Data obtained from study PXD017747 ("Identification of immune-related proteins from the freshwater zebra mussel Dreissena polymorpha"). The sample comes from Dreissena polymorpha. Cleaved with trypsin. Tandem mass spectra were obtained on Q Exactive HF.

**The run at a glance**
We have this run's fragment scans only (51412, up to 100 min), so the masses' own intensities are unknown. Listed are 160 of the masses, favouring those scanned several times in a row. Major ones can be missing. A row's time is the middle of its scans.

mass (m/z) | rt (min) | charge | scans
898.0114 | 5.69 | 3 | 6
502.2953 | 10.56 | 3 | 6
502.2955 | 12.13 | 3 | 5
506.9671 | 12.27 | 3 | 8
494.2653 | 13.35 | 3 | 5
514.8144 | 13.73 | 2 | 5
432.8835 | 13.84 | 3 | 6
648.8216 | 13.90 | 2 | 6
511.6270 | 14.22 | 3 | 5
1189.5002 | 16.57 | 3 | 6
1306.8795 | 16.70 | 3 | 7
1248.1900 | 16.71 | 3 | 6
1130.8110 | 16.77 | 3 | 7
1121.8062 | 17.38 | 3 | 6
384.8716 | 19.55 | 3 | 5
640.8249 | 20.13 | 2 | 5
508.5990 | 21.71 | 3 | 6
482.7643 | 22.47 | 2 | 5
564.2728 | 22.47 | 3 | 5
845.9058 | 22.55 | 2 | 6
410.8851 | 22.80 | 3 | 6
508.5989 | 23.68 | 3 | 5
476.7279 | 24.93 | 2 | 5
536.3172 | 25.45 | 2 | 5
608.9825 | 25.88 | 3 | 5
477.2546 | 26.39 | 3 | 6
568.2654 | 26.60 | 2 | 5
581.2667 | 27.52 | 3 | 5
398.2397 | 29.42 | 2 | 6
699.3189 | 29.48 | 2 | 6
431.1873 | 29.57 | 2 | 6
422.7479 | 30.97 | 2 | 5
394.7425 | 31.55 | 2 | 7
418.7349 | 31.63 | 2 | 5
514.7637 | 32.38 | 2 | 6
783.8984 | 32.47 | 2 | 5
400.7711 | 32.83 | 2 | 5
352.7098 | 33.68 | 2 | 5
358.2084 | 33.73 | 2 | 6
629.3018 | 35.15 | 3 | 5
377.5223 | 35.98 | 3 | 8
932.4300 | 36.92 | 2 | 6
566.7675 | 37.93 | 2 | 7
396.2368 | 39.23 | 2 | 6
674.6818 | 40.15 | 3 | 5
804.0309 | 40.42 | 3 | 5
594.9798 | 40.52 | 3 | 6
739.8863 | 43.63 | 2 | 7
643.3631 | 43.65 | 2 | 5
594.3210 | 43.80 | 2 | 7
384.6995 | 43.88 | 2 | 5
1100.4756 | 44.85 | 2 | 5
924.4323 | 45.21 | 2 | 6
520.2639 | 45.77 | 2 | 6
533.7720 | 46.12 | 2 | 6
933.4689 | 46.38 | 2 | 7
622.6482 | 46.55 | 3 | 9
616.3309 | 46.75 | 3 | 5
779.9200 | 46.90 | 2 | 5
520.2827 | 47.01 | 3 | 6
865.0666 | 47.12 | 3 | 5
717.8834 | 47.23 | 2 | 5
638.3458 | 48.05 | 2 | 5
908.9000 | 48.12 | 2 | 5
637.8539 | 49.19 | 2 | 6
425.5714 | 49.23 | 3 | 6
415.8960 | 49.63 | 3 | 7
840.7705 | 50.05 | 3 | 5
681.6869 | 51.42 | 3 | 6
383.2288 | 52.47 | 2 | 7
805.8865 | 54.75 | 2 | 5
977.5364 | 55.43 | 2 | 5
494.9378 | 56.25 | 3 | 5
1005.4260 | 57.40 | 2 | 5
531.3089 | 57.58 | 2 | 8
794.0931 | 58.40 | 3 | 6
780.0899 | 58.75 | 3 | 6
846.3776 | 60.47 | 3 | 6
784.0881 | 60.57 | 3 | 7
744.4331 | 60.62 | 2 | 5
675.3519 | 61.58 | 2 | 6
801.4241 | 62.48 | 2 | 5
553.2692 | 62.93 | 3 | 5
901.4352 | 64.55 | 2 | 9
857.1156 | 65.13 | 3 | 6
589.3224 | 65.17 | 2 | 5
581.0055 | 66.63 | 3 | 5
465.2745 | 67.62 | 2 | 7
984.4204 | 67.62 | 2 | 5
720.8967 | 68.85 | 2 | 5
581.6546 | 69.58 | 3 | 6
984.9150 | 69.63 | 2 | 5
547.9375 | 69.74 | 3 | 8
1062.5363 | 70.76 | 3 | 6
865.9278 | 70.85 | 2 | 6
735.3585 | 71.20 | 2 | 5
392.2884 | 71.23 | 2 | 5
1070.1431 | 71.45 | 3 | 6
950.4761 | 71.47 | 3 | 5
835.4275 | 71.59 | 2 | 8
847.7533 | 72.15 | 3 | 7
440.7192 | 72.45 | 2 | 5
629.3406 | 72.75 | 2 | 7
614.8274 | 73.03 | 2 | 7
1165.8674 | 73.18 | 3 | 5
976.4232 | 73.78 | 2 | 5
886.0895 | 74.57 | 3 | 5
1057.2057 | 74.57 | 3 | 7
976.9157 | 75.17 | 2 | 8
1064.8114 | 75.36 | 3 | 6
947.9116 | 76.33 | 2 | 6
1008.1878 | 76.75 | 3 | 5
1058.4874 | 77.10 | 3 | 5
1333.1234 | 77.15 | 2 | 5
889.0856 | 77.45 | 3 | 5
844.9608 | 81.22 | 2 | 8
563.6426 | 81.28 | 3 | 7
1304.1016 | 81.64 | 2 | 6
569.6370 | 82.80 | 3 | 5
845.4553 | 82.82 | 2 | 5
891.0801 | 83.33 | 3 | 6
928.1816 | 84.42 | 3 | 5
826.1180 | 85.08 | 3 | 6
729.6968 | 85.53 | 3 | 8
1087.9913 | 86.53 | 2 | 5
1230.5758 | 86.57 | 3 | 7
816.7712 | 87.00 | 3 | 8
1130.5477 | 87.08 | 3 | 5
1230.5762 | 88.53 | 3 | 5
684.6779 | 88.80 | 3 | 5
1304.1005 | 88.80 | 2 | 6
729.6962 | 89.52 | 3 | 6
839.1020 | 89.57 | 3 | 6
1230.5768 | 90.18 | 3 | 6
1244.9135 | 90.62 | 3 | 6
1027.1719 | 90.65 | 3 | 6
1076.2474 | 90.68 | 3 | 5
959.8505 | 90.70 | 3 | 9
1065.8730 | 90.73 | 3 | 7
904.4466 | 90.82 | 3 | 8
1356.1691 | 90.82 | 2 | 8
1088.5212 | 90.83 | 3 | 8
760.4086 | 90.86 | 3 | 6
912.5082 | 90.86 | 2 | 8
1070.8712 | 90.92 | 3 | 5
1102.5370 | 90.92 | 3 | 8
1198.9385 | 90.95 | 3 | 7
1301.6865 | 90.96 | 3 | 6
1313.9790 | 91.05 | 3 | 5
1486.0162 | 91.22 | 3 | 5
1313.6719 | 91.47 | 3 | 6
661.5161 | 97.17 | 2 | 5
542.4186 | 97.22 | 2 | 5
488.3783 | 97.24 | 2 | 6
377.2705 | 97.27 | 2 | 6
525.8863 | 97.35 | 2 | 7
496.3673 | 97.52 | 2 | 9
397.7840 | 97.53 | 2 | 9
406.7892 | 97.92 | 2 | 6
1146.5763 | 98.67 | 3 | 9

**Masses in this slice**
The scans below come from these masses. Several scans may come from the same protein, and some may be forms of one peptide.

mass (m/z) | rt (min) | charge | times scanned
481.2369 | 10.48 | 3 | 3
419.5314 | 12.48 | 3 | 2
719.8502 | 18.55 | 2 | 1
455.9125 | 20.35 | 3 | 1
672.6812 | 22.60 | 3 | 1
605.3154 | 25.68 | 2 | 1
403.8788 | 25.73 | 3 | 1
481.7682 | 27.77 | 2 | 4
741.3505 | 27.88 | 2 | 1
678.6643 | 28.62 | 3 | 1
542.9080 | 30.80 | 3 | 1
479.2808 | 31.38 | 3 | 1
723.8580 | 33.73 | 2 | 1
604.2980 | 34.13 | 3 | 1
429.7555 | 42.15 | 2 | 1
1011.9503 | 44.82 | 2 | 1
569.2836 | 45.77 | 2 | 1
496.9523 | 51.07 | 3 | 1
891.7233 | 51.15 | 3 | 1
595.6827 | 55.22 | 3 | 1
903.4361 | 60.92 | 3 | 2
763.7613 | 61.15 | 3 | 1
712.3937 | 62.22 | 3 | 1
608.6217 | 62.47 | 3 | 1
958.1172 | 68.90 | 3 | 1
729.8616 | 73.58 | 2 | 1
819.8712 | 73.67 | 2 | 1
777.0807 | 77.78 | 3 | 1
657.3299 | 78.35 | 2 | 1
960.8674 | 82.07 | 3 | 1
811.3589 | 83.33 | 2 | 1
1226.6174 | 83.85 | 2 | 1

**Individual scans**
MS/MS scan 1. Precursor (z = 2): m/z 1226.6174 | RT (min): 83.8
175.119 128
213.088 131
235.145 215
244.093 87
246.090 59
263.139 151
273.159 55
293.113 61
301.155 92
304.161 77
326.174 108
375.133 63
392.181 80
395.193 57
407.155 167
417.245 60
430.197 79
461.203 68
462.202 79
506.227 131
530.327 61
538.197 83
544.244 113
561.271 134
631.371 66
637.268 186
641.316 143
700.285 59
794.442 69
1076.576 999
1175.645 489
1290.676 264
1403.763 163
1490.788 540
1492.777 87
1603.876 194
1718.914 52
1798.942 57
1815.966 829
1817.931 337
Peptide matches:
1. VYENMPDISLDVPNAYTLLER, 0.90
Ions assigned:
* 175.119 = y1
* 304.161 = y2
* 417.245 = y3
* 530.327 = y4
* 631.371 = y5
* 794.442 = y6
* 1076.576 = y9
* 1175.645 = y10
* 1290.676 = y11
* 1403.763 = y12
* 1490.788 = y13
* 1603.876 = y14
* 1718.914 = y15
* 1815.966 = y16
* 263.139 = b2
* 392.181 = b3
* 506.227 = b4
* 637.268 = b5
* 1798.942 = y16-17
* 235.145 = a2
* 213.088 = int PD
* 244.093 = int EN
* 246.090 = int NM
* 293.113 = int YE
* 326.174 = int PDI
* 375.133 = int ENM
* 407.155 = int YEN
* 538.197 = int YENM
* 641.316 = int PDISLD

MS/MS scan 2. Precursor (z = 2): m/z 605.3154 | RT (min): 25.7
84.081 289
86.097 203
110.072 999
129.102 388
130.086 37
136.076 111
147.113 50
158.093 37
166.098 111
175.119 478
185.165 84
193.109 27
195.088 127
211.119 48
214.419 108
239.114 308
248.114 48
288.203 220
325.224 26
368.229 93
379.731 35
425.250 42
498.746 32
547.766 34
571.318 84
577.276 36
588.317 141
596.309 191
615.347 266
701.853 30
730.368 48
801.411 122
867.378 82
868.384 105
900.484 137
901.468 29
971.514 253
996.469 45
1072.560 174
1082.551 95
Peptide matches:
1. HTAVADTPEIR, 0.99
Ions assigned:
* 175.119 = y1
* 288.203 = y2
* 615.347 = y5
* 730.368 = y6
* 801.411 = y7
* 900.484 = y8
* 971.514 = y9
* 1072.560 = y10
* 239.114 = b2
* 158.093 = y1-17
* 577.276 = b6-18
* 211.119 = a2
* 596.309 = parent-18^2+
* 86.097 = L/I immonium
* 110.072 = H immonium

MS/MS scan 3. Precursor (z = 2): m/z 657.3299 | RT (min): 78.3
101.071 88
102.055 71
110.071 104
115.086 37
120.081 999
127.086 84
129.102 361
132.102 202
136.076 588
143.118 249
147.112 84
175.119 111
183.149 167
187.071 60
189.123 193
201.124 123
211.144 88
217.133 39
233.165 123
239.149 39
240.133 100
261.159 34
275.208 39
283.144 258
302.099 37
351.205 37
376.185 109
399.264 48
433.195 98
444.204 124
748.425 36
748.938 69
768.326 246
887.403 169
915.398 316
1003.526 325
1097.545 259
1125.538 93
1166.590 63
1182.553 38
Peptide matches:
1. FYGERDFPLGL, 0.99
Ions assigned:
* 132.102 = y1
* 189.123 = y2
* 399.264 = y4
* 1003.526 = y9
* 1166.590 = y10
* 768.326 = b6
* 915.398 = b7
* 1125.538 = b9
* 1182.553 = b10
* 283.144 = a2
* 887.403 = a7
* 1097.545 = a9
* 183.149 = int PL-28
* 187.071 = int GE
* 211.144 = int PL
* 102.055 = E immonium
* 120.081 = F immonium
* 136.076 = Y immonium

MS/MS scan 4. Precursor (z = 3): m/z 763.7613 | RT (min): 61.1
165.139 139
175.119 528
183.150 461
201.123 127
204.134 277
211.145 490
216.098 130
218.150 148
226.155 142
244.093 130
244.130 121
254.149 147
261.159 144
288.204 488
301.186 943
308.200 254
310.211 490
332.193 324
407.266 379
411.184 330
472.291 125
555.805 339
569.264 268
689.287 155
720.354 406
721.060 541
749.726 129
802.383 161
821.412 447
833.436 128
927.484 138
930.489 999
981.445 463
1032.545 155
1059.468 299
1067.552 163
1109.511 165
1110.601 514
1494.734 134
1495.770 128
Peptide matches:
1. KPPLVIFLAQDHPIGTTENAK, 0.99
Ions assigned:
* 218.150 = y2
* 332.193 = y3
* 720.354 = y7
* 833.436 = y8
* 930.489 = y9
* 1067.552 = y10
* 1494.734 = y14
* 821.412 = y15^2+
* 927.484 = y17^2+
* 1032.545 = y19^2+
* 721.060 = y20^3+
* 226.155 = b2
* 201.123 = y2-17
* 308.200 = int PPL
* 310.211 = int PLV
* 407.266 = int PPLV

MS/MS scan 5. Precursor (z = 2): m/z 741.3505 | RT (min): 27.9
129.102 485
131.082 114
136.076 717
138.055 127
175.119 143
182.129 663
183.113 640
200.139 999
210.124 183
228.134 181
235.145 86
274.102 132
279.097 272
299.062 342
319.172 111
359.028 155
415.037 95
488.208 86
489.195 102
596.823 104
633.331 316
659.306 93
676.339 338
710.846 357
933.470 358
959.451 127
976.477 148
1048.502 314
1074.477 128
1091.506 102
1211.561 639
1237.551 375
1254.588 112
Peptide matches:
1. QVYDSNVGK(carb)EGSR, 0.60
Ions assigned:
* 175.119 = y1
* 319.172 = y3
* 676.339 = y6
* 976.477 = y9
* 1091.506 = y10
* 228.134 = b2
* 659.306 = y6-17
* 959.451 = y9-17
* 1074.477 = y10-17
* 1237.551 = y11-17
* 210.124 = b2-18
* 489.195 = b4-17
* 200.139 = a2
* 274.102 = int EGS
* 279.097 = int YD
* 136.076 = Y immonium

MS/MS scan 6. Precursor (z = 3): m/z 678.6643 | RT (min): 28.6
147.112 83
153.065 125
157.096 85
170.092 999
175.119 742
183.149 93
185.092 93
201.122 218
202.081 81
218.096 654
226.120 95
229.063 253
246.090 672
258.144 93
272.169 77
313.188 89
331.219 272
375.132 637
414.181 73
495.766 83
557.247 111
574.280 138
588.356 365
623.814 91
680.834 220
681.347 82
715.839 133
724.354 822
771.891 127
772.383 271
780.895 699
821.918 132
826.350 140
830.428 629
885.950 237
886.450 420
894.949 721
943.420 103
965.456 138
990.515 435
Peptide matches:
1. NMEVISNVSYHGDKERR, 0.99
Ions assigned:
* 175.119 = y1
* 331.219 = y2
* 588.356 = y4
* 574.280 = y9^2+
* 623.814 = y10^2+
* 680.834 = y11^2+
* 724.354 = y12^2+
* 780.895 = y13^2+
* 830.428 = y14^2+
* 894.949 = y15^2+
* 246.090 = b2
* 375.132 = b3
* 715.839 = y12-17^2+
* 771.891 = y13-18^2+
* 772.383 = y13-17^2+
* 821.918 = y14-17^2+
* 885.950 = y15-18^2+
* 229.063 = b2-17
* 218.096 = a2
* 201.122 = int IS
* 202.081 = int SN
* 258.144 = int KE
* 886.450 = y15-18^2+ iso1

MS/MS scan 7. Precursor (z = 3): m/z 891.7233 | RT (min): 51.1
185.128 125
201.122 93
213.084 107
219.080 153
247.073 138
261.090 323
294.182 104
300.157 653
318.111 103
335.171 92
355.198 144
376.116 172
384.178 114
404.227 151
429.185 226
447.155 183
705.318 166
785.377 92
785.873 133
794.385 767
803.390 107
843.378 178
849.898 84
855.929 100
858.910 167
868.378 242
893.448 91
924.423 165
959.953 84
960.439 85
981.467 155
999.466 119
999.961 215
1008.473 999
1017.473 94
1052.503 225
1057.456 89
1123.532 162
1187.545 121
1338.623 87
Peptide matches:
1. IADMEPAMEPAGGT(ph)PYSNRNSASAR, 0.30
2. IADMEPAMEPAGGTPYSNRNS(ph)ASAR, 0.25
3. IADMEPAMEPAGGTPYS(ph)NRNSASAR, 0.25
Same sequence; the site is what is uncertain.
Ions assigned for the first candidate:
* 404.227 = y4
* 843.378 = y16^2+
* 1057.456 = y20^2+
* 185.128 = b2
* 300.157 = b3
* 794.385 = y16-98^2+
* 858.910 = y17-98^2+
* 924.423 = y18-98^2+
* 959.953 = y19-98^2+
* 1008.473 = y20-98^2+
* 261.090 = int ME
* 318.111 = int ADM
* 376.116 = int DME
* 429.185 = int MEPA
* 447.155 = int ADME

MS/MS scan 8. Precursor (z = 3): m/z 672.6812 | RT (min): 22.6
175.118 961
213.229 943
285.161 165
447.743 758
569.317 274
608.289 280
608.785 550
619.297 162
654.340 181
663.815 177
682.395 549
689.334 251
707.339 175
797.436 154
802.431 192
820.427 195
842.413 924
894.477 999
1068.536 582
Peptide matches:
1. ELQHQALQSSPDLHKER, 0.99
Ions assigned:
* 175.118 = y1
* 569.317 = y4
* 285.161 = y4^2+
* 682.395 = y5
* 797.436 = y6
* 894.477 = y7
* 447.743 = y7^2+
* 1068.536 = y9
* 707.339 = b6
* 820.427 = b7
* 689.334 = b6-18
* 802.431 = b7-18

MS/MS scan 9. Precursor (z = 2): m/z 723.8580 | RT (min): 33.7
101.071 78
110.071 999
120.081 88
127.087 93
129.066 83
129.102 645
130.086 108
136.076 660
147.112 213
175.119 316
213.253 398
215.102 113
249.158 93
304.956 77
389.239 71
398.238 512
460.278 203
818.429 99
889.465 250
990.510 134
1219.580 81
Peptide matches:
1. GAVDNTATQEALEK, 0.99
Ions assigned:
* 147.112 = y1
* 389.239 = y3
* 460.278 = y4
* 818.429 = y7
* 889.465 = y8
* 990.510 = y9
* 1219.580 = y11
* 129.066 = b2
* 129.102 = y1-18
* 130.086 = y1-17
* 101.071 = a2

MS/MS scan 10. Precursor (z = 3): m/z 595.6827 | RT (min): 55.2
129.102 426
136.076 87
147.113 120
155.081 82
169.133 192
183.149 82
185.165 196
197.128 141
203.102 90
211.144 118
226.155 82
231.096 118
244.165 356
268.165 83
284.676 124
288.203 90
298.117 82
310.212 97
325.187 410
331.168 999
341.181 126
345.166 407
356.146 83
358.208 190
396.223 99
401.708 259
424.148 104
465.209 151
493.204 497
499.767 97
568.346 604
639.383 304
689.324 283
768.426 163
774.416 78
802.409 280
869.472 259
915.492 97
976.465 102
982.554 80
Peptide matches:
1. VLKPGLLSLHSIYSEK via the M+1 peak, 0.40
2. VLVKVDVDTGEVIRNK via the M+1 peak, 0.05
The evidence is split between these peptides.
Ions assigned for the first candidate:
* 147.113 = y1
* 129.102 = y1-18
* 211.144 = b4-17^2+
* 185.165 = a2
* 136.076 = Y immonium

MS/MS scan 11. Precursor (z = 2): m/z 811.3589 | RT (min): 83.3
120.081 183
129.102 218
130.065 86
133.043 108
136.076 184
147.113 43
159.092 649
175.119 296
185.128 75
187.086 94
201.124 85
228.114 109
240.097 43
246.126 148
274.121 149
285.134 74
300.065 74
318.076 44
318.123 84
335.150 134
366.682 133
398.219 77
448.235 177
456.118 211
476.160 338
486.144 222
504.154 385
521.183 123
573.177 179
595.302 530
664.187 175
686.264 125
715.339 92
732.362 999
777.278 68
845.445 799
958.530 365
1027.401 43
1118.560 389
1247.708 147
Peptide matches:
1. C(pyrocam)SSWC(cam)IIHFLC(cam)R, 0.70
Ions assigned:
* 175.119 = y1
* 335.150 = y2
* 448.235 = y3
* 595.302 = y4
* 732.362 = y5
* 845.445 = y6
* 958.530 = y7
* 1118.560 = y8
* 318.076 = b3
* 504.154 = b4
* 664.187 = b5
* 318.123 = y2-17
* 715.339 = y5-17
* 300.065 = b3-18
* 486.144 = b4-18
* 476.160 = a4
* 274.121 = int SW
* 285.134 = int HF
* 398.219 = int IHF
* 521.183 = int SSWC(cam)
* 120.081 = F immonium
* 133.043 = C(cam) immonium
* 159.092 = W immonium

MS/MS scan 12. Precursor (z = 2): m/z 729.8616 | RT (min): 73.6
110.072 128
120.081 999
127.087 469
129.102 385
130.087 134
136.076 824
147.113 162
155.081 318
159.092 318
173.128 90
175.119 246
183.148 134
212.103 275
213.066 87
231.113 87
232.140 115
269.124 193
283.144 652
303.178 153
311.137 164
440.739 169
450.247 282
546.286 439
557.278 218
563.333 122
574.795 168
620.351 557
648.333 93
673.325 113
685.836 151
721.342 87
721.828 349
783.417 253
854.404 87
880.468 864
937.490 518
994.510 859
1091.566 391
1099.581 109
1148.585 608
Peptide matches:
1. FYGPGGPYGLFAGR, 0.99
Ions assigned:
* 175.119 = y1
* 232.140 = y2
* 303.178 = y3
* 450.247 = y4
* 563.333 = y5
* 620.351 = y6
* 783.417 = y7
* 880.468 = y8
* 440.739 = y8^2+
* 937.490 = y9
* 994.510 = y10
* 1091.566 = y11
* 546.286 = y11^2+
* 1148.585 = y12
* 574.795 = y12^2+
* 311.137 = b2
* 283.144 = a2
* 721.342 = parent-17^2+
* 127.087 = int GP-28
* 155.081 = int GP
* 212.103 = int GPG
* 269.124 = int GPGG
* 120.081 = F immonium
* 136.076 = Y immonium

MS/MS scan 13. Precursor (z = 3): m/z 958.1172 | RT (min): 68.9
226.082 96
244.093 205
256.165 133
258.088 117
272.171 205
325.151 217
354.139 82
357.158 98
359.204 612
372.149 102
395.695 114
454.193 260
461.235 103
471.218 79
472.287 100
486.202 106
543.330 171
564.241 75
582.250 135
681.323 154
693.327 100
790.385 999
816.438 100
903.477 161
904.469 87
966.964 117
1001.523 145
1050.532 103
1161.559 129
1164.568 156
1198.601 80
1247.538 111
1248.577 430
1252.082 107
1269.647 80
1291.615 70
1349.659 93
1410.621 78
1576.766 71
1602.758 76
Peptide matches:
1. VKLSTDGNDDSDYINANFLPGYNSPR, 0.90
Ions assigned:
* 272.171 = y2
* 359.204 = y3
* 693.327 = y6
* 790.385 = y7
* 395.695 = y7^2+
* 903.477 = y8
* 1050.532 = y9
* 1164.568 = y10
* 1349.659 = y12
* 1247.538 = b12
* 256.165 = b5-18^2+
* 1248.577 = b23-18^2+

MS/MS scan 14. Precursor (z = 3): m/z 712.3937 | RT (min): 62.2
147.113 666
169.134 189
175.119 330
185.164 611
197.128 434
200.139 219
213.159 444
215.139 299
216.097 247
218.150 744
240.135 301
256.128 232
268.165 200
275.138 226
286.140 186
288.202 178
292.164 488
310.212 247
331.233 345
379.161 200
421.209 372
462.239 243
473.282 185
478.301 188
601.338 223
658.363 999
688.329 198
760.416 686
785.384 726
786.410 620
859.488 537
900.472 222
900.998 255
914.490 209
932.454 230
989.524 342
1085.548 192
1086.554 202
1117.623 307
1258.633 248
Peptide matches: none found

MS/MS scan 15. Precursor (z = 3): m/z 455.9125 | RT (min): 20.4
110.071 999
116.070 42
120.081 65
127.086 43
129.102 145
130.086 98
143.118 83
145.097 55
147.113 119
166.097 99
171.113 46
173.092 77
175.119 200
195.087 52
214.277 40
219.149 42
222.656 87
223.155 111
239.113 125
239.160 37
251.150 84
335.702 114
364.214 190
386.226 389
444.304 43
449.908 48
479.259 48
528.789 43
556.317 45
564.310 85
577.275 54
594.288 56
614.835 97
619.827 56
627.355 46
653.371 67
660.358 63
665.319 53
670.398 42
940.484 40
Against scan 2, this peptide measures about 156.10 Da heavier. Shared peaks include that scan's b2 and y1. Shifted by that mass: scan 2's y2 to 444.304 (y3 here).
Peptide matches:
1. HTAVADTPEIRR, 0.99
Ions assigned:
* 175.119 = y1
* 444.304 = y3
* 222.656 = y3^2+
* 670.398 = y5
* 335.702 = y5^2+
* 386.226 = y6^2+
* 479.259 = y8^2+
* 528.789 = y9^2+
* 564.310 = y10^2+
* 614.835 = y11^2+
* 239.113 = b2
* 556.317 = y4-17
* 653.371 = y5-17
* 940.484 = y8-17
* 577.275 = b6-18
* 449.908 = parent-18^3+
* 143.118 = int AV-28
* 145.097 = int TA-28
* 171.113 = int AV
* 173.092 = int TA
* 110.071 = H immonium

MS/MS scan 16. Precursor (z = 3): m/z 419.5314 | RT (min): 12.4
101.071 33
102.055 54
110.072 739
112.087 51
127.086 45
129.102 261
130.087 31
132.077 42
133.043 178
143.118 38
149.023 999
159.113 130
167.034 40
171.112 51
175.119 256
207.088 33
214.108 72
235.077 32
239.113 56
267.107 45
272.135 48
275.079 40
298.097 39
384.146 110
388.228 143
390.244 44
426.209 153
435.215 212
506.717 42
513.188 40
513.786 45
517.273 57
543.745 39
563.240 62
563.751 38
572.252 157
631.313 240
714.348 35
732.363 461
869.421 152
Peptide matches:
1. LGGC(cam)HTNEVNR, 0.99
Ions assigned:
* 175.119 = y1
* 388.228 = y3
* 517.273 = y4
* 631.313 = y5
* 732.363 = y6
* 869.421 = y7
* 435.215 = y7^2+
* 543.745 = y9^2+
* 572.252 = y10^2+
* 171.112 = b2
* 272.135 = y2-17
* 714.348 = y6-18
* 426.209 = y7-18^2+
* 506.717 = y8-17^2+
* 563.240 = y10-18^2+
* 143.118 = a2
* 239.113 = int HT
* 275.079 = int GGC(cam)
* 298.097 = int C(cam)H
* 513.188 = int C(cam)HTN
* 102.055 = E immonium
* 110.072 = H immonium
* 112.087 = R-17 immonium
* 133.043 = C(cam) immonium

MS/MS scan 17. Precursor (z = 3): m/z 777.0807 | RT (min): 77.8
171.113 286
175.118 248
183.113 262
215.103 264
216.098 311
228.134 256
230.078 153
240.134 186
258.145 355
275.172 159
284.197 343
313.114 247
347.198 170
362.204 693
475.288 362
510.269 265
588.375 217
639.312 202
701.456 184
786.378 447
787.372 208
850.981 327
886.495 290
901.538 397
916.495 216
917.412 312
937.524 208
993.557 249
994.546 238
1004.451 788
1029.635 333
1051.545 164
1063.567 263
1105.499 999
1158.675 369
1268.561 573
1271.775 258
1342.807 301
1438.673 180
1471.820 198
Compared with scan 9, the neutral mass is about 882.52 Da heavier. Moved by the same mass: that scan's y1 to 1029.635 (y9 here), y3 to 1271.775 (y11 here), y4 to 1342.807 (y12 here).
Peptide matches:
1. GAVDNTATQEALEKAELLLSQK, 0.99
Ions assigned:
* 275.172 = y2
* 362.204 = y3
* 475.288 = y4
* 588.375 = y5
* 701.456 = y6
* 901.538 = y8
* 1029.635 = y9
* 1158.675 = y10
* 1271.775 = y11
* 1342.807 = y12
* 1471.820 = y13
* 850.981 = y15^2+
* 886.495 = y16^2+
* 1051.545 = y19^2+
* 228.134 = b3
* 258.145 = y2-17

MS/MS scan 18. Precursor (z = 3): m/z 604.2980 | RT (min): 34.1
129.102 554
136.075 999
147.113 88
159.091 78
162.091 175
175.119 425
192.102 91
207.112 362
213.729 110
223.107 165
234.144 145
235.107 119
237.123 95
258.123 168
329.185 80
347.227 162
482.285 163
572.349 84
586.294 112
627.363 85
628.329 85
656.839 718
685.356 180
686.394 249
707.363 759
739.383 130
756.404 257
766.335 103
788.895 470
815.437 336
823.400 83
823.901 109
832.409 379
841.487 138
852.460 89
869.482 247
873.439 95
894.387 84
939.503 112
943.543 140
Peptide matches:
1. FSYTGGNQSIEQPARR, 0.99
Ions assigned:
* 175.119 = y1
* 627.363 = y5
* 756.404 = y6
* 628.329 = y11^2+
* 656.839 = y12^2+
* 707.363 = y13^2+
* 788.895 = y14^2+
* 832.409 = y15^2+
* 235.107 = b2
* 482.285 = y4-17
* 739.383 = y6-17
* 852.460 = y7-17
* 939.503 = y8-17
* 823.400 = y15-18^2+
* 823.901 = y15-17^2+
* 207.112 = a2
* 136.075 = Y immonium

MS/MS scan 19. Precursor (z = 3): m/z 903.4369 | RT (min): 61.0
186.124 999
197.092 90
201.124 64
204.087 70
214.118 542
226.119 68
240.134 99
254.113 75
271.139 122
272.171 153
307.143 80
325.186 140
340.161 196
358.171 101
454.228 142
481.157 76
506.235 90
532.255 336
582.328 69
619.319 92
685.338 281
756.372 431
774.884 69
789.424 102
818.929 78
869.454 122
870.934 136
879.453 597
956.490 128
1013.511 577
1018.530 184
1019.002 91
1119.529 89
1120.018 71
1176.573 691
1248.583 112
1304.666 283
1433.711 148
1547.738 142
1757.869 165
Peptide matches:
1. NVGSISDYDPLNEKYGSIAGQNNPR, 0.99
Ions assigned:
* 272.171 = y2
* 685.338 = y6
* 756.372 = y7
* 869.454 = y8
* 956.490 = y9
* 1013.511 = y10
* 1176.573 = y11
* 1304.666 = y12
* 1433.711 = y13
* 1547.738 = y14
* 1757.869 = y16
* 879.453 = y16^2+
* 1119.529 = y20^2+
* 214.118 = b2
* 271.139 = b3
* 358.171 = b4
* 870.934 = y16-17^2+
* 197.092 = b2-17
* 254.113 = b3-17
* 340.161 = b4-18
* 454.228 = b5-17
* 186.124 = a2
* 201.124 = int SI
* 325.186 = int PLN
* 481.157 = int SDYD

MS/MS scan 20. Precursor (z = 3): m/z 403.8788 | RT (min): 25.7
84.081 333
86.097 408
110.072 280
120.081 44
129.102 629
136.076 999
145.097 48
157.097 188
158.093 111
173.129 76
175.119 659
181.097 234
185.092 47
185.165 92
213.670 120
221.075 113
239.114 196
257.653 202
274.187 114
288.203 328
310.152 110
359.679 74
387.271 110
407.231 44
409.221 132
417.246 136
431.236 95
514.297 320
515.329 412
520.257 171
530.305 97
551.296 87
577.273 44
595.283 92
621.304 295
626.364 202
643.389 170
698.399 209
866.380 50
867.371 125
The same neutral mass as scan 2, at another charge and at about the same time. Shared peaks include scan 2's b2, y1 and y2.
Peptide matches:
1. HTAVADTPEIR, 0.99
Ions assigned:
* 175.119 = y1
* 288.203 = y2
* 417.246 = y3
* 514.297 = y4
* 257.653 = y4^2+
* 239.114 = b2
* 310.152 = b3
* 409.221 = b4
* 595.283 = b6
* 158.093 = y1-17
* 577.273 = b6-18
* 86.097 = L/I immonium
* 110.072 = H immonium

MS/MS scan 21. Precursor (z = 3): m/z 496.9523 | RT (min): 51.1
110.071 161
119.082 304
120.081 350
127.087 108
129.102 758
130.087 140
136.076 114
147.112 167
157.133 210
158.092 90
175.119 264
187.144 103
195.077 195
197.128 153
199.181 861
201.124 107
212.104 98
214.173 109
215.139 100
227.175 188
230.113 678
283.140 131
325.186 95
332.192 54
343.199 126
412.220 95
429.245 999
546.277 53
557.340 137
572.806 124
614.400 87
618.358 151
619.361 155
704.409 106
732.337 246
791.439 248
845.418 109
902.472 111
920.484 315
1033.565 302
Peptide matches:
1. LLTQLESFKPGQK, 0.99
Ions assigned:
* 147.112 = y1
* 332.192 = y3
* 429.245 = y4
* 557.340 = y5
* 704.409 = y6
* 791.439 = y7
* 920.484 = y8
* 1033.565 = y9
* 227.175 = b2
* 129.102 = y1-18
* 130.087 = y1-17
* 412.220 = y4-17
* 902.472 = y8-18
* 572.806 = y10-17^2+
* 199.181 = a2
* 187.144 = int LT-28
* 197.128 = int LT-18
* 212.104 = int TQ-18
* 215.139 = int LT
* 230.113 = int TQ
* 283.140 = int PGQ
* 325.186 = int LTQ-18
* 343.199 = int LTQ
* 120.081 = F immonium

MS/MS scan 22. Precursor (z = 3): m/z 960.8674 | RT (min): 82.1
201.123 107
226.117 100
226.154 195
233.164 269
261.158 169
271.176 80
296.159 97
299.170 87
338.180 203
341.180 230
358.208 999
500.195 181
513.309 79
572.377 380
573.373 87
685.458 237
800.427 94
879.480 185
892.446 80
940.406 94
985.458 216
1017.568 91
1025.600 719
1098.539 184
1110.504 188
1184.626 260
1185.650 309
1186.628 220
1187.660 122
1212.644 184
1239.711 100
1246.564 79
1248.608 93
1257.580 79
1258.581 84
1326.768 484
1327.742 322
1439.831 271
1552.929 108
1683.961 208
Peptide matches:
1. SVK(carb)VPTDADQLMLLSTLPQDLPSLKK, 0.40
Ions assigned:
* 572.377 = y5
* 685.458 = y6
* 1025.600 = y9
* 513.309 = y9^2+
* 1239.711 = y11
* 1326.768 = y12
* 1439.831 = y13
* 1552.929 = y14
* 1683.961 = y15
* 1212.644 = y22^2+
* 358.208 = b3
* 341.180 = b3-17
* 201.123 = int LS
* 226.117 = int PQ
* 271.176 = int VK(carb)
* 500.195 = int PTDAD

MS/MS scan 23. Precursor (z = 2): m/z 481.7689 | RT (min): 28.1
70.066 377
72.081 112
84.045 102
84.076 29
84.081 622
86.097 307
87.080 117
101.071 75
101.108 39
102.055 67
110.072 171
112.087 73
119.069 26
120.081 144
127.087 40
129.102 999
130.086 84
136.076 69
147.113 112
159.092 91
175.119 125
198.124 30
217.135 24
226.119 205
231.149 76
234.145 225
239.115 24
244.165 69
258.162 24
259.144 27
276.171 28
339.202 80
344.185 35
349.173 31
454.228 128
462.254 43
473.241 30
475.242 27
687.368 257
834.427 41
Peptide matches:
1. KFPQIDSK, 0.99
Ions assigned:
* 147.113 = y1
* 234.145 = y2
* 349.173 = y3
* 462.254 = y4
* 687.368 = y6
* 344.185 = y6^2+
* 834.427 = y7
* 276.171 = b2
* 129.102 = y1-18
* 130.086 = y1-17
* 258.162 = b2-18
* 259.144 = b2-17
* 101.108 = a1
* 339.202 = int PQI
* 454.228 = int PQID
* 70.066 = P immonium
* 84.045 = Q-17 immonium
* 84.081 = K-17 immonium
* 86.097 = L/I immonium
* 101.071 = Q immonium
* 120.081 = F immonium

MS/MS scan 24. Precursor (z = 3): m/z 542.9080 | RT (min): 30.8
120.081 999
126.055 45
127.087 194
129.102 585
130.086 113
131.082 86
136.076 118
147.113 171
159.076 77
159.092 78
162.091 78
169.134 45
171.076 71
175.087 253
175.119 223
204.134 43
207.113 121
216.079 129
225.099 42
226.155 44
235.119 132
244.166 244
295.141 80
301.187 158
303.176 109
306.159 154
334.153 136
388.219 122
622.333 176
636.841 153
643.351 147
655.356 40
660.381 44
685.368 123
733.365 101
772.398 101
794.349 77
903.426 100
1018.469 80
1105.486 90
Peptide matches:
1. FSTDASDMEENRPK, 0.99
Ions assigned:
* 147.113 = y1
* 244.166 = y2
* 643.351 = y5
* 772.398 = y6
* 903.426 = y7
* 1018.469 = y8
* 1105.486 = y9
* 129.102 = y1-18
* 130.086 = y1-17
* 226.155 = y2-18
* 207.113 = a2
* 120.081 = F immonium

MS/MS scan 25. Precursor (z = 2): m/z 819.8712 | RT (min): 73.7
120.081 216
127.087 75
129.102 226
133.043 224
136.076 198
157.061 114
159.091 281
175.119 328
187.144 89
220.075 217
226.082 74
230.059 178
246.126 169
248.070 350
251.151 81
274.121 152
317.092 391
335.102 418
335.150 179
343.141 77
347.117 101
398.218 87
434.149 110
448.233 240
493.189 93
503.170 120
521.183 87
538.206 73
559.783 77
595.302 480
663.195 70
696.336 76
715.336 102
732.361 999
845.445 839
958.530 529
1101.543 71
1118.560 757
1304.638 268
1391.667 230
Peptide matches:
1. C(cam)SSWC(cam)IIHFLC(cam)R, 0.99
Ions assigned:
* 175.119 = y1
* 335.150 = y2
* 448.233 = y3
* 595.302 = y4
* 732.361 = y5
* 845.445 = y6
* 958.530 = y7
* 1118.560 = y8
* 559.783 = y8^2+
* 1304.638 = y9
* 1391.667 = y10
* 696.336 = y10^2+
* 248.070 = b2
* 335.102 = b3
* 521.183 = b4
* 715.336 = y5-17
* 1101.543 = y8-17
* 230.059 = b2-18
* 317.092 = b3-18
* 503.170 = b4-18
* 663.195 = b5-18
* 133.043 = a1
* 220.075 = a2
* 493.189 = a4
* 246.126 = int SW-28
* 251.151 = int IH
* 274.121 = int SW
* 347.117 = int WC(cam)
* 398.218 = int IHF
* 434.149 = int SWC(cam)
* 120.081 = F immonium
* 159.091 = W immonium

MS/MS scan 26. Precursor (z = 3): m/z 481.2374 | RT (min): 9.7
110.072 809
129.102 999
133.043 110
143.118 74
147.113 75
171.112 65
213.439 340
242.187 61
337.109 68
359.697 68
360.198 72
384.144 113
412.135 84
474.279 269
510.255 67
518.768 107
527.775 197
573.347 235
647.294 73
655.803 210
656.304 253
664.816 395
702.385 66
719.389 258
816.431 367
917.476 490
Relative to scan 16, the neutral mass is about 185.12 Da heavier. The peaks in common include that scan's b2. Moved by the same mass, divided by the ion's charge: that scan's y3 to 573.347 (y5 here), y4 to 702.385 (y6 here), y5 to 816.431 (y7 here), y6 to 917.476 (y8 here), y7^2+ to 527.775 (y9^2+ here).
Peptide matches:
1. LGGC(cam)HTNEVNRGK, 0.99
Ions assigned:
* 147.113 = y1
* 474.279 = y4
* 573.347 = y5
* 702.385 = y6
* 816.431 = y7
* 917.476 = y8
* 527.775 = y9^2+
* 664.816 = y12^2+
* 171.112 = b2
* 129.102 = y1-18
* 518.768 = y9-18^2+
* 655.803 = y12-18^2+
* 656.304 = y12-17^2+
* 143.118 = a2
* 110.072 = H immonium
* 133.043 = C(cam) immonium

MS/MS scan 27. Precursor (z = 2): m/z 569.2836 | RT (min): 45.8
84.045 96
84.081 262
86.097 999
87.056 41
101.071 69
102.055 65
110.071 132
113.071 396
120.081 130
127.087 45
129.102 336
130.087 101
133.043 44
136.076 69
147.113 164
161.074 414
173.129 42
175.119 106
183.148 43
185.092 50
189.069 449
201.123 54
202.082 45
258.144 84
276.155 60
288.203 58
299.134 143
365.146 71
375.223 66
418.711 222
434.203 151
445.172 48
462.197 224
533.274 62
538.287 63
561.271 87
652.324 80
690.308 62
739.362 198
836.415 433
Peptide matches:
1. GMLPSNYVEK, 0.99
Ions assigned:
* 147.113 = y1
* 276.155 = y2
* 375.223 = y3
* 538.287 = y4
* 652.324 = y5
* 739.362 = y6
* 836.415 = y7
* 418.711 = y7^2+
* 189.069 = b2
* 129.102 = y1-18
* 130.087 = y1-17
* 258.144 = y2-18
* 161.074 = a2
* 185.092 = int PS
* 202.082 = int SN
* 299.134 = int PSN
* 365.146 = int SNY
* 462.197 = int PSNY
* 690.308 = int PSNYVE
* 84.045 = E-18 immonium
* 84.081 = K-17 immonium
* 86.097 = L/I immonium
* 87.056 = N immonium
* 102.055 = E immonium
* 136.076 = Y immonium

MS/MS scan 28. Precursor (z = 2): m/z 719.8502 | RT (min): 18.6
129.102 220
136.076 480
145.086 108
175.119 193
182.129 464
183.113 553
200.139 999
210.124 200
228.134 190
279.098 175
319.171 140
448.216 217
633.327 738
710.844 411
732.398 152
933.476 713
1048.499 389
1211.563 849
Peptide matches:
1. QVYDSNVGKEGSR, 0.99
Ions assigned:
* 175.119 = y1
* 319.171 = y3
* 448.216 = y4
* 633.327 = y6
* 732.398 = y7
* 933.476 = y9
* 1048.499 = y10
* 1211.563 = y11
* 228.134 = b2
* 210.124 = b2-18
* 200.139 = a2
* 710.844 = parent-18^2+
* 279.098 = int YD
* 136.076 = Y immonium

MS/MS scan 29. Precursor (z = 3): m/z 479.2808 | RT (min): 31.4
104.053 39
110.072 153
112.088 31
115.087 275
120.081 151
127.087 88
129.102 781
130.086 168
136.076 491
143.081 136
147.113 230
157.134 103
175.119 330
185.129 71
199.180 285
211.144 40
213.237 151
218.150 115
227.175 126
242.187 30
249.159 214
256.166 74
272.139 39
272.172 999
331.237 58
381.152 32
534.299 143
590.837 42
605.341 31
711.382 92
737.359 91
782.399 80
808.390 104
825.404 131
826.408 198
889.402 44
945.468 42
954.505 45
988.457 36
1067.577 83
Peptide matches:
1. AALILKDHQDLAK, 0.99
Ions assigned:
* 147.113 = y1
* 218.150 = y2
* 331.237 = y3
* 711.382 = y6
* 826.408 = y7
* 954.505 = y8
* 1067.577 = y9
* 534.299 = y9^2+
* 590.837 = y10^2+
* 143.081 = b2
* 256.166 = b3
* 129.102 = y1-18
* 130.086 = y1-17
* 808.390 = y7-18
* 115.087 = a2
* 381.152 = int DHQ
* 110.072 = H immonium

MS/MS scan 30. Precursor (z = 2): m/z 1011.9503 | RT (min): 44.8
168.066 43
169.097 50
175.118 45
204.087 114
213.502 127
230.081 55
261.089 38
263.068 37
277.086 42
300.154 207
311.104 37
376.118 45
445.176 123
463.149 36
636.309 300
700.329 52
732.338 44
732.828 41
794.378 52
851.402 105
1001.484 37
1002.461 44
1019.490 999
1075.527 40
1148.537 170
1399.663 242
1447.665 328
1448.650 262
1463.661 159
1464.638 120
Peptide matches:
1. IADMEPAM(ox)EPAGGTPYSNR, 0.75
2. IADM(ox)EPAMEPAGGTPYSNR, 0.15
Same sequence; the site is what is uncertain.
Ions assigned for the first candidate:
* 175.118 = y1
* 636.309 = y5
* 794.378 = y7
* 851.402 = y8
* 1019.490 = y10
* 1148.537 = y11
* 1463.661 = y14
* 732.338 = y14^2+
* 300.154 = b3
* 1001.484 = y10-18
* 1002.461 = y10-17
* 1399.663 = y14-64
* 700.329 = y14-64^2+
* 169.097 = int PA
* 261.089 = int ME
* 277.086 = int M(ox)E
* 376.118 = int DME
* 445.176 = int EPAM(ox)

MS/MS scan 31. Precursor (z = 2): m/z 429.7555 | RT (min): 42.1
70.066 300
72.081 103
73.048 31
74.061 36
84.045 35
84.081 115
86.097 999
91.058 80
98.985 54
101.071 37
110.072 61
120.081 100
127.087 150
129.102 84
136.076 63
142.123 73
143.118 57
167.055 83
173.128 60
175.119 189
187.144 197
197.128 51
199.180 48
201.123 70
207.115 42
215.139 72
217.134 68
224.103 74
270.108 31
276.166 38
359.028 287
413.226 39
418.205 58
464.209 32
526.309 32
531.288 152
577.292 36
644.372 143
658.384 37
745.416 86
Peptide matches:
1. LTILNER, 0.90
Ions assigned:
* 175.119 = y1
* 418.205 = y3
* 531.288 = y4
* 644.372 = y5
* 745.416 = y6
* 215.139 = b2
* 197.128 = b2-18
* 187.144 = a2
* 74.061 = T immonium
* 84.045 = E-18 immonium
* 86.097 = L/I immonium

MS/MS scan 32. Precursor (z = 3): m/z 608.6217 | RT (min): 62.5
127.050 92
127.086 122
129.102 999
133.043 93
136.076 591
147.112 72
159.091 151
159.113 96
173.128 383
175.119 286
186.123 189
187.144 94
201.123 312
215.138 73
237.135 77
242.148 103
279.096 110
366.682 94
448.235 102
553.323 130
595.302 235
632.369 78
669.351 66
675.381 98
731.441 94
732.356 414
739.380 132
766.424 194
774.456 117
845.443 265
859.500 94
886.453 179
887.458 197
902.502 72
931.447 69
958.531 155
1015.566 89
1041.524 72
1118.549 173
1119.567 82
Relative to scan 25, the neutral mass is about 185.12 Da heavier. Recurring here: scan 25's y1, y3, y4, y5, y6, y7 and y8.
Peptide matches:
1. GKC(cam)SSWC(cam)IIHFLC(cam)R, 0.99
Ions assigned:
* 175.119 = y1
* 448.235 = y3
* 595.302 = y4
* 732.356 = y5
* 366.682 = y5^2+
* 845.443 = y6
* 958.531 = y7
* 1118.549 = y8
* 186.123 = b2
* 133.043 = C(cam) immonium
* 159.091 = W immonium

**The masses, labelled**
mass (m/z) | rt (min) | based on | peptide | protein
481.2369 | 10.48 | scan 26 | LGGC(cam)HTNEVNRGK | Uncharacterized protein (A0A9D4FAZ6)
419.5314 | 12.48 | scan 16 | LGGC(cam)HTNEVNR | Uncharacterized protein (A0A9D4FAZ6)
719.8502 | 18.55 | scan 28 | QVYDSNVGKEGSR | Uncharacterized protein (A0A9D3YKZ8)
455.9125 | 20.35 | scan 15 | HTAVADTPEIRR | Uncharacterized protein (A0A9D3YKZ8)
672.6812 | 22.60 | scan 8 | ELQHQALQSSPDLHKER | Nck-associated protein 1 (A0A9D4MXC6)
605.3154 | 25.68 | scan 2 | HTAVADTPEIR | Uncharacterized protein (A0A9D3YKZ8)
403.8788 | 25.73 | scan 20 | HTAVADTPEIR | Uncharacterized protein (A0A9D3YKZ8)
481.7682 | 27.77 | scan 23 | KFPQIDSK | Nck-associated protein 1 (A0A9D4MXC6)
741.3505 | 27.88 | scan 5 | QVYDSNVGK(carb)EGSR (uncertain) | Uncharacterized protein (A0A9D3YKZ8), if the peptide is right
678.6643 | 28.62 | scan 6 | NMEVISNVSYHGDKERR | Uncharacterized protein (A0A9D3YKZ8)
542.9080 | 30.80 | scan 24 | FSTDASDMEENRPK | protein-tyrosine-phosphatase (A0A9D4N782)
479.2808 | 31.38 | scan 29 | AALILKDHQDLAK | Nck-associated protein 1 (A0A9D4MXC6)
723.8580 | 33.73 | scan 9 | GAVDNTATQEALEK | Programmed cell death protein 4 (A0A9D4LV15)
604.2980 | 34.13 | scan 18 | FSYTGGNQSIEQPARR | Uncharacterized protein (A0A9D3YKZ8)
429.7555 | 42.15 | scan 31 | LTILNER | Nck-associated protein 1 (A0A9D4MXC6)
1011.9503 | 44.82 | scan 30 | IADMEPAM(ox)EPAGGTPYSNR (site uncertain) | Uncharacterized protein (A0A9D3YKZ8)
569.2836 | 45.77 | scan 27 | GMLPSNYVEK | Uncharacterized protein (A0A9D3YKZ8)
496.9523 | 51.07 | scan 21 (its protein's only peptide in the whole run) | LLTQLESFKPGQK | B box-type domain-containing protein (A0A9D4CA30) (rests on one peptide)
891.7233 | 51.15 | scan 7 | IADMEPAMEPAGGT(ph)PYSNRNSASAR (only a guess) | Uncharacterized protein (A0A9D3YKZ8), if the peptide is right
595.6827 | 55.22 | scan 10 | VLKPGLLSLHSIYSEK via the M+1 peak (only a guess) | Nck-associated protein 1 (A0A9D4MXC6), if the peptide is right
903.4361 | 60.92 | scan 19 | NVGSISDYDPLNEKYGSIAGQNNPR | Uncharacterized protein (A0A9D3YKZ8)
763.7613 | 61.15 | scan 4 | KPPLVIFLAQDHPIGTTENAK | Peptidase C14 caspase domain-containing protein (A0A9D4I2I5)
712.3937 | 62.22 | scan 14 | unknown | -
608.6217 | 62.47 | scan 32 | GKC(cam)SSWC(cam)IIHFLC(cam)R | Uncharacterized protein (A0A9D4FAZ6)
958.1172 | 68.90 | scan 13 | VKLSTDGNDDSDYINANFLPGYNSPR | protein-tyrosine-phosphatase (A0A9D4N782)
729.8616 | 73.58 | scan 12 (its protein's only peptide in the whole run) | FYGPGGPYGLFAGR | Cytochrome b5 heme-binding domain-containing protein (A0A9D4KPA7) (rests on one peptide)
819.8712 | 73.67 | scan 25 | C(cam)SSWC(cam)IIHFLC(cam)R | Uncharacterized protein (A0A9D4FAZ6)
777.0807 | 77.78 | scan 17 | GAVDNTATQEALEKAELLLSQK | Programmed cell death protein 4 (A0A9D4LV15)
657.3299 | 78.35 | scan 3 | FYGERDFPLGL | Peptidase C14 caspase domain-containing protein (A0A9D4I2I5)
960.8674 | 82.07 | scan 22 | SVK(carb)VPTDADQLMLLSTLPQDLPSLKK (only a guess) | Peptidase C14 caspase domain-containing protein (A0A9D4I2I5), if the peptide is right
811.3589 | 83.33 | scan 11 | C(pyrocam)SSWC(cam)IIHFLC(cam)R (uncertain) | Uncharacterized protein (A0A9D4FAZ6), if the peptide is right
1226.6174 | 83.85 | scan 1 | VYENMPDISLDVPNAYTLLER | Programmed cell death protein 4 (A0A9D4LV15)

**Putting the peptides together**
- Scans 1, 9 and 17: 3 peptides of Programmed cell death protein 4 (DPMN_027313, A0A9D4LV15). These scans cover residues 171-192 and 295-315 of its 356 residues.
- Scans 2, 6, 15, 18, 19, 20, 27, 28 and 30: 8 peptides of Uncharacterized protein (DPMN_075698, A0A9D3YKZ8). These scans cover residues 63-74, 113-129, 154-172, 179-232 and 316-325 of its 327 residues. Scans 5 and 7 may belong here too.
- Scans 3 and 4: 2 peptides of Peptidase C14 caspase domain-containing protein (DPMN_182361, A0A9D4I2I5). These scans cover residues 23-43 and 309-319 of its 319 residues. Scan 22 may belong here too.
- Scans 8, 23, 29 and 31: 4 peptides of Nck-associated protein 1 (DPMN_007431, A0A9D4MXC6). These scans cover residues 16-22, 62-69, 324-340 and 517-529 of its 602 residues. Scan 10 may belong here too.
- Scans 13 and 24: 2 peptides of protein-tyrosine-phosphatase (DPMN_013076, A0A9D4N782). These scans cover residues 519-532 and 546-571 of its 811 residues.
- Scans 16, 25, 26 and 32: 4 peptides of Uncharacterized protein (DPMN_147992, A0A9D4FAZ6). These scans cover residues 102-126 of its 132 residues. Scan 11 may belong here too.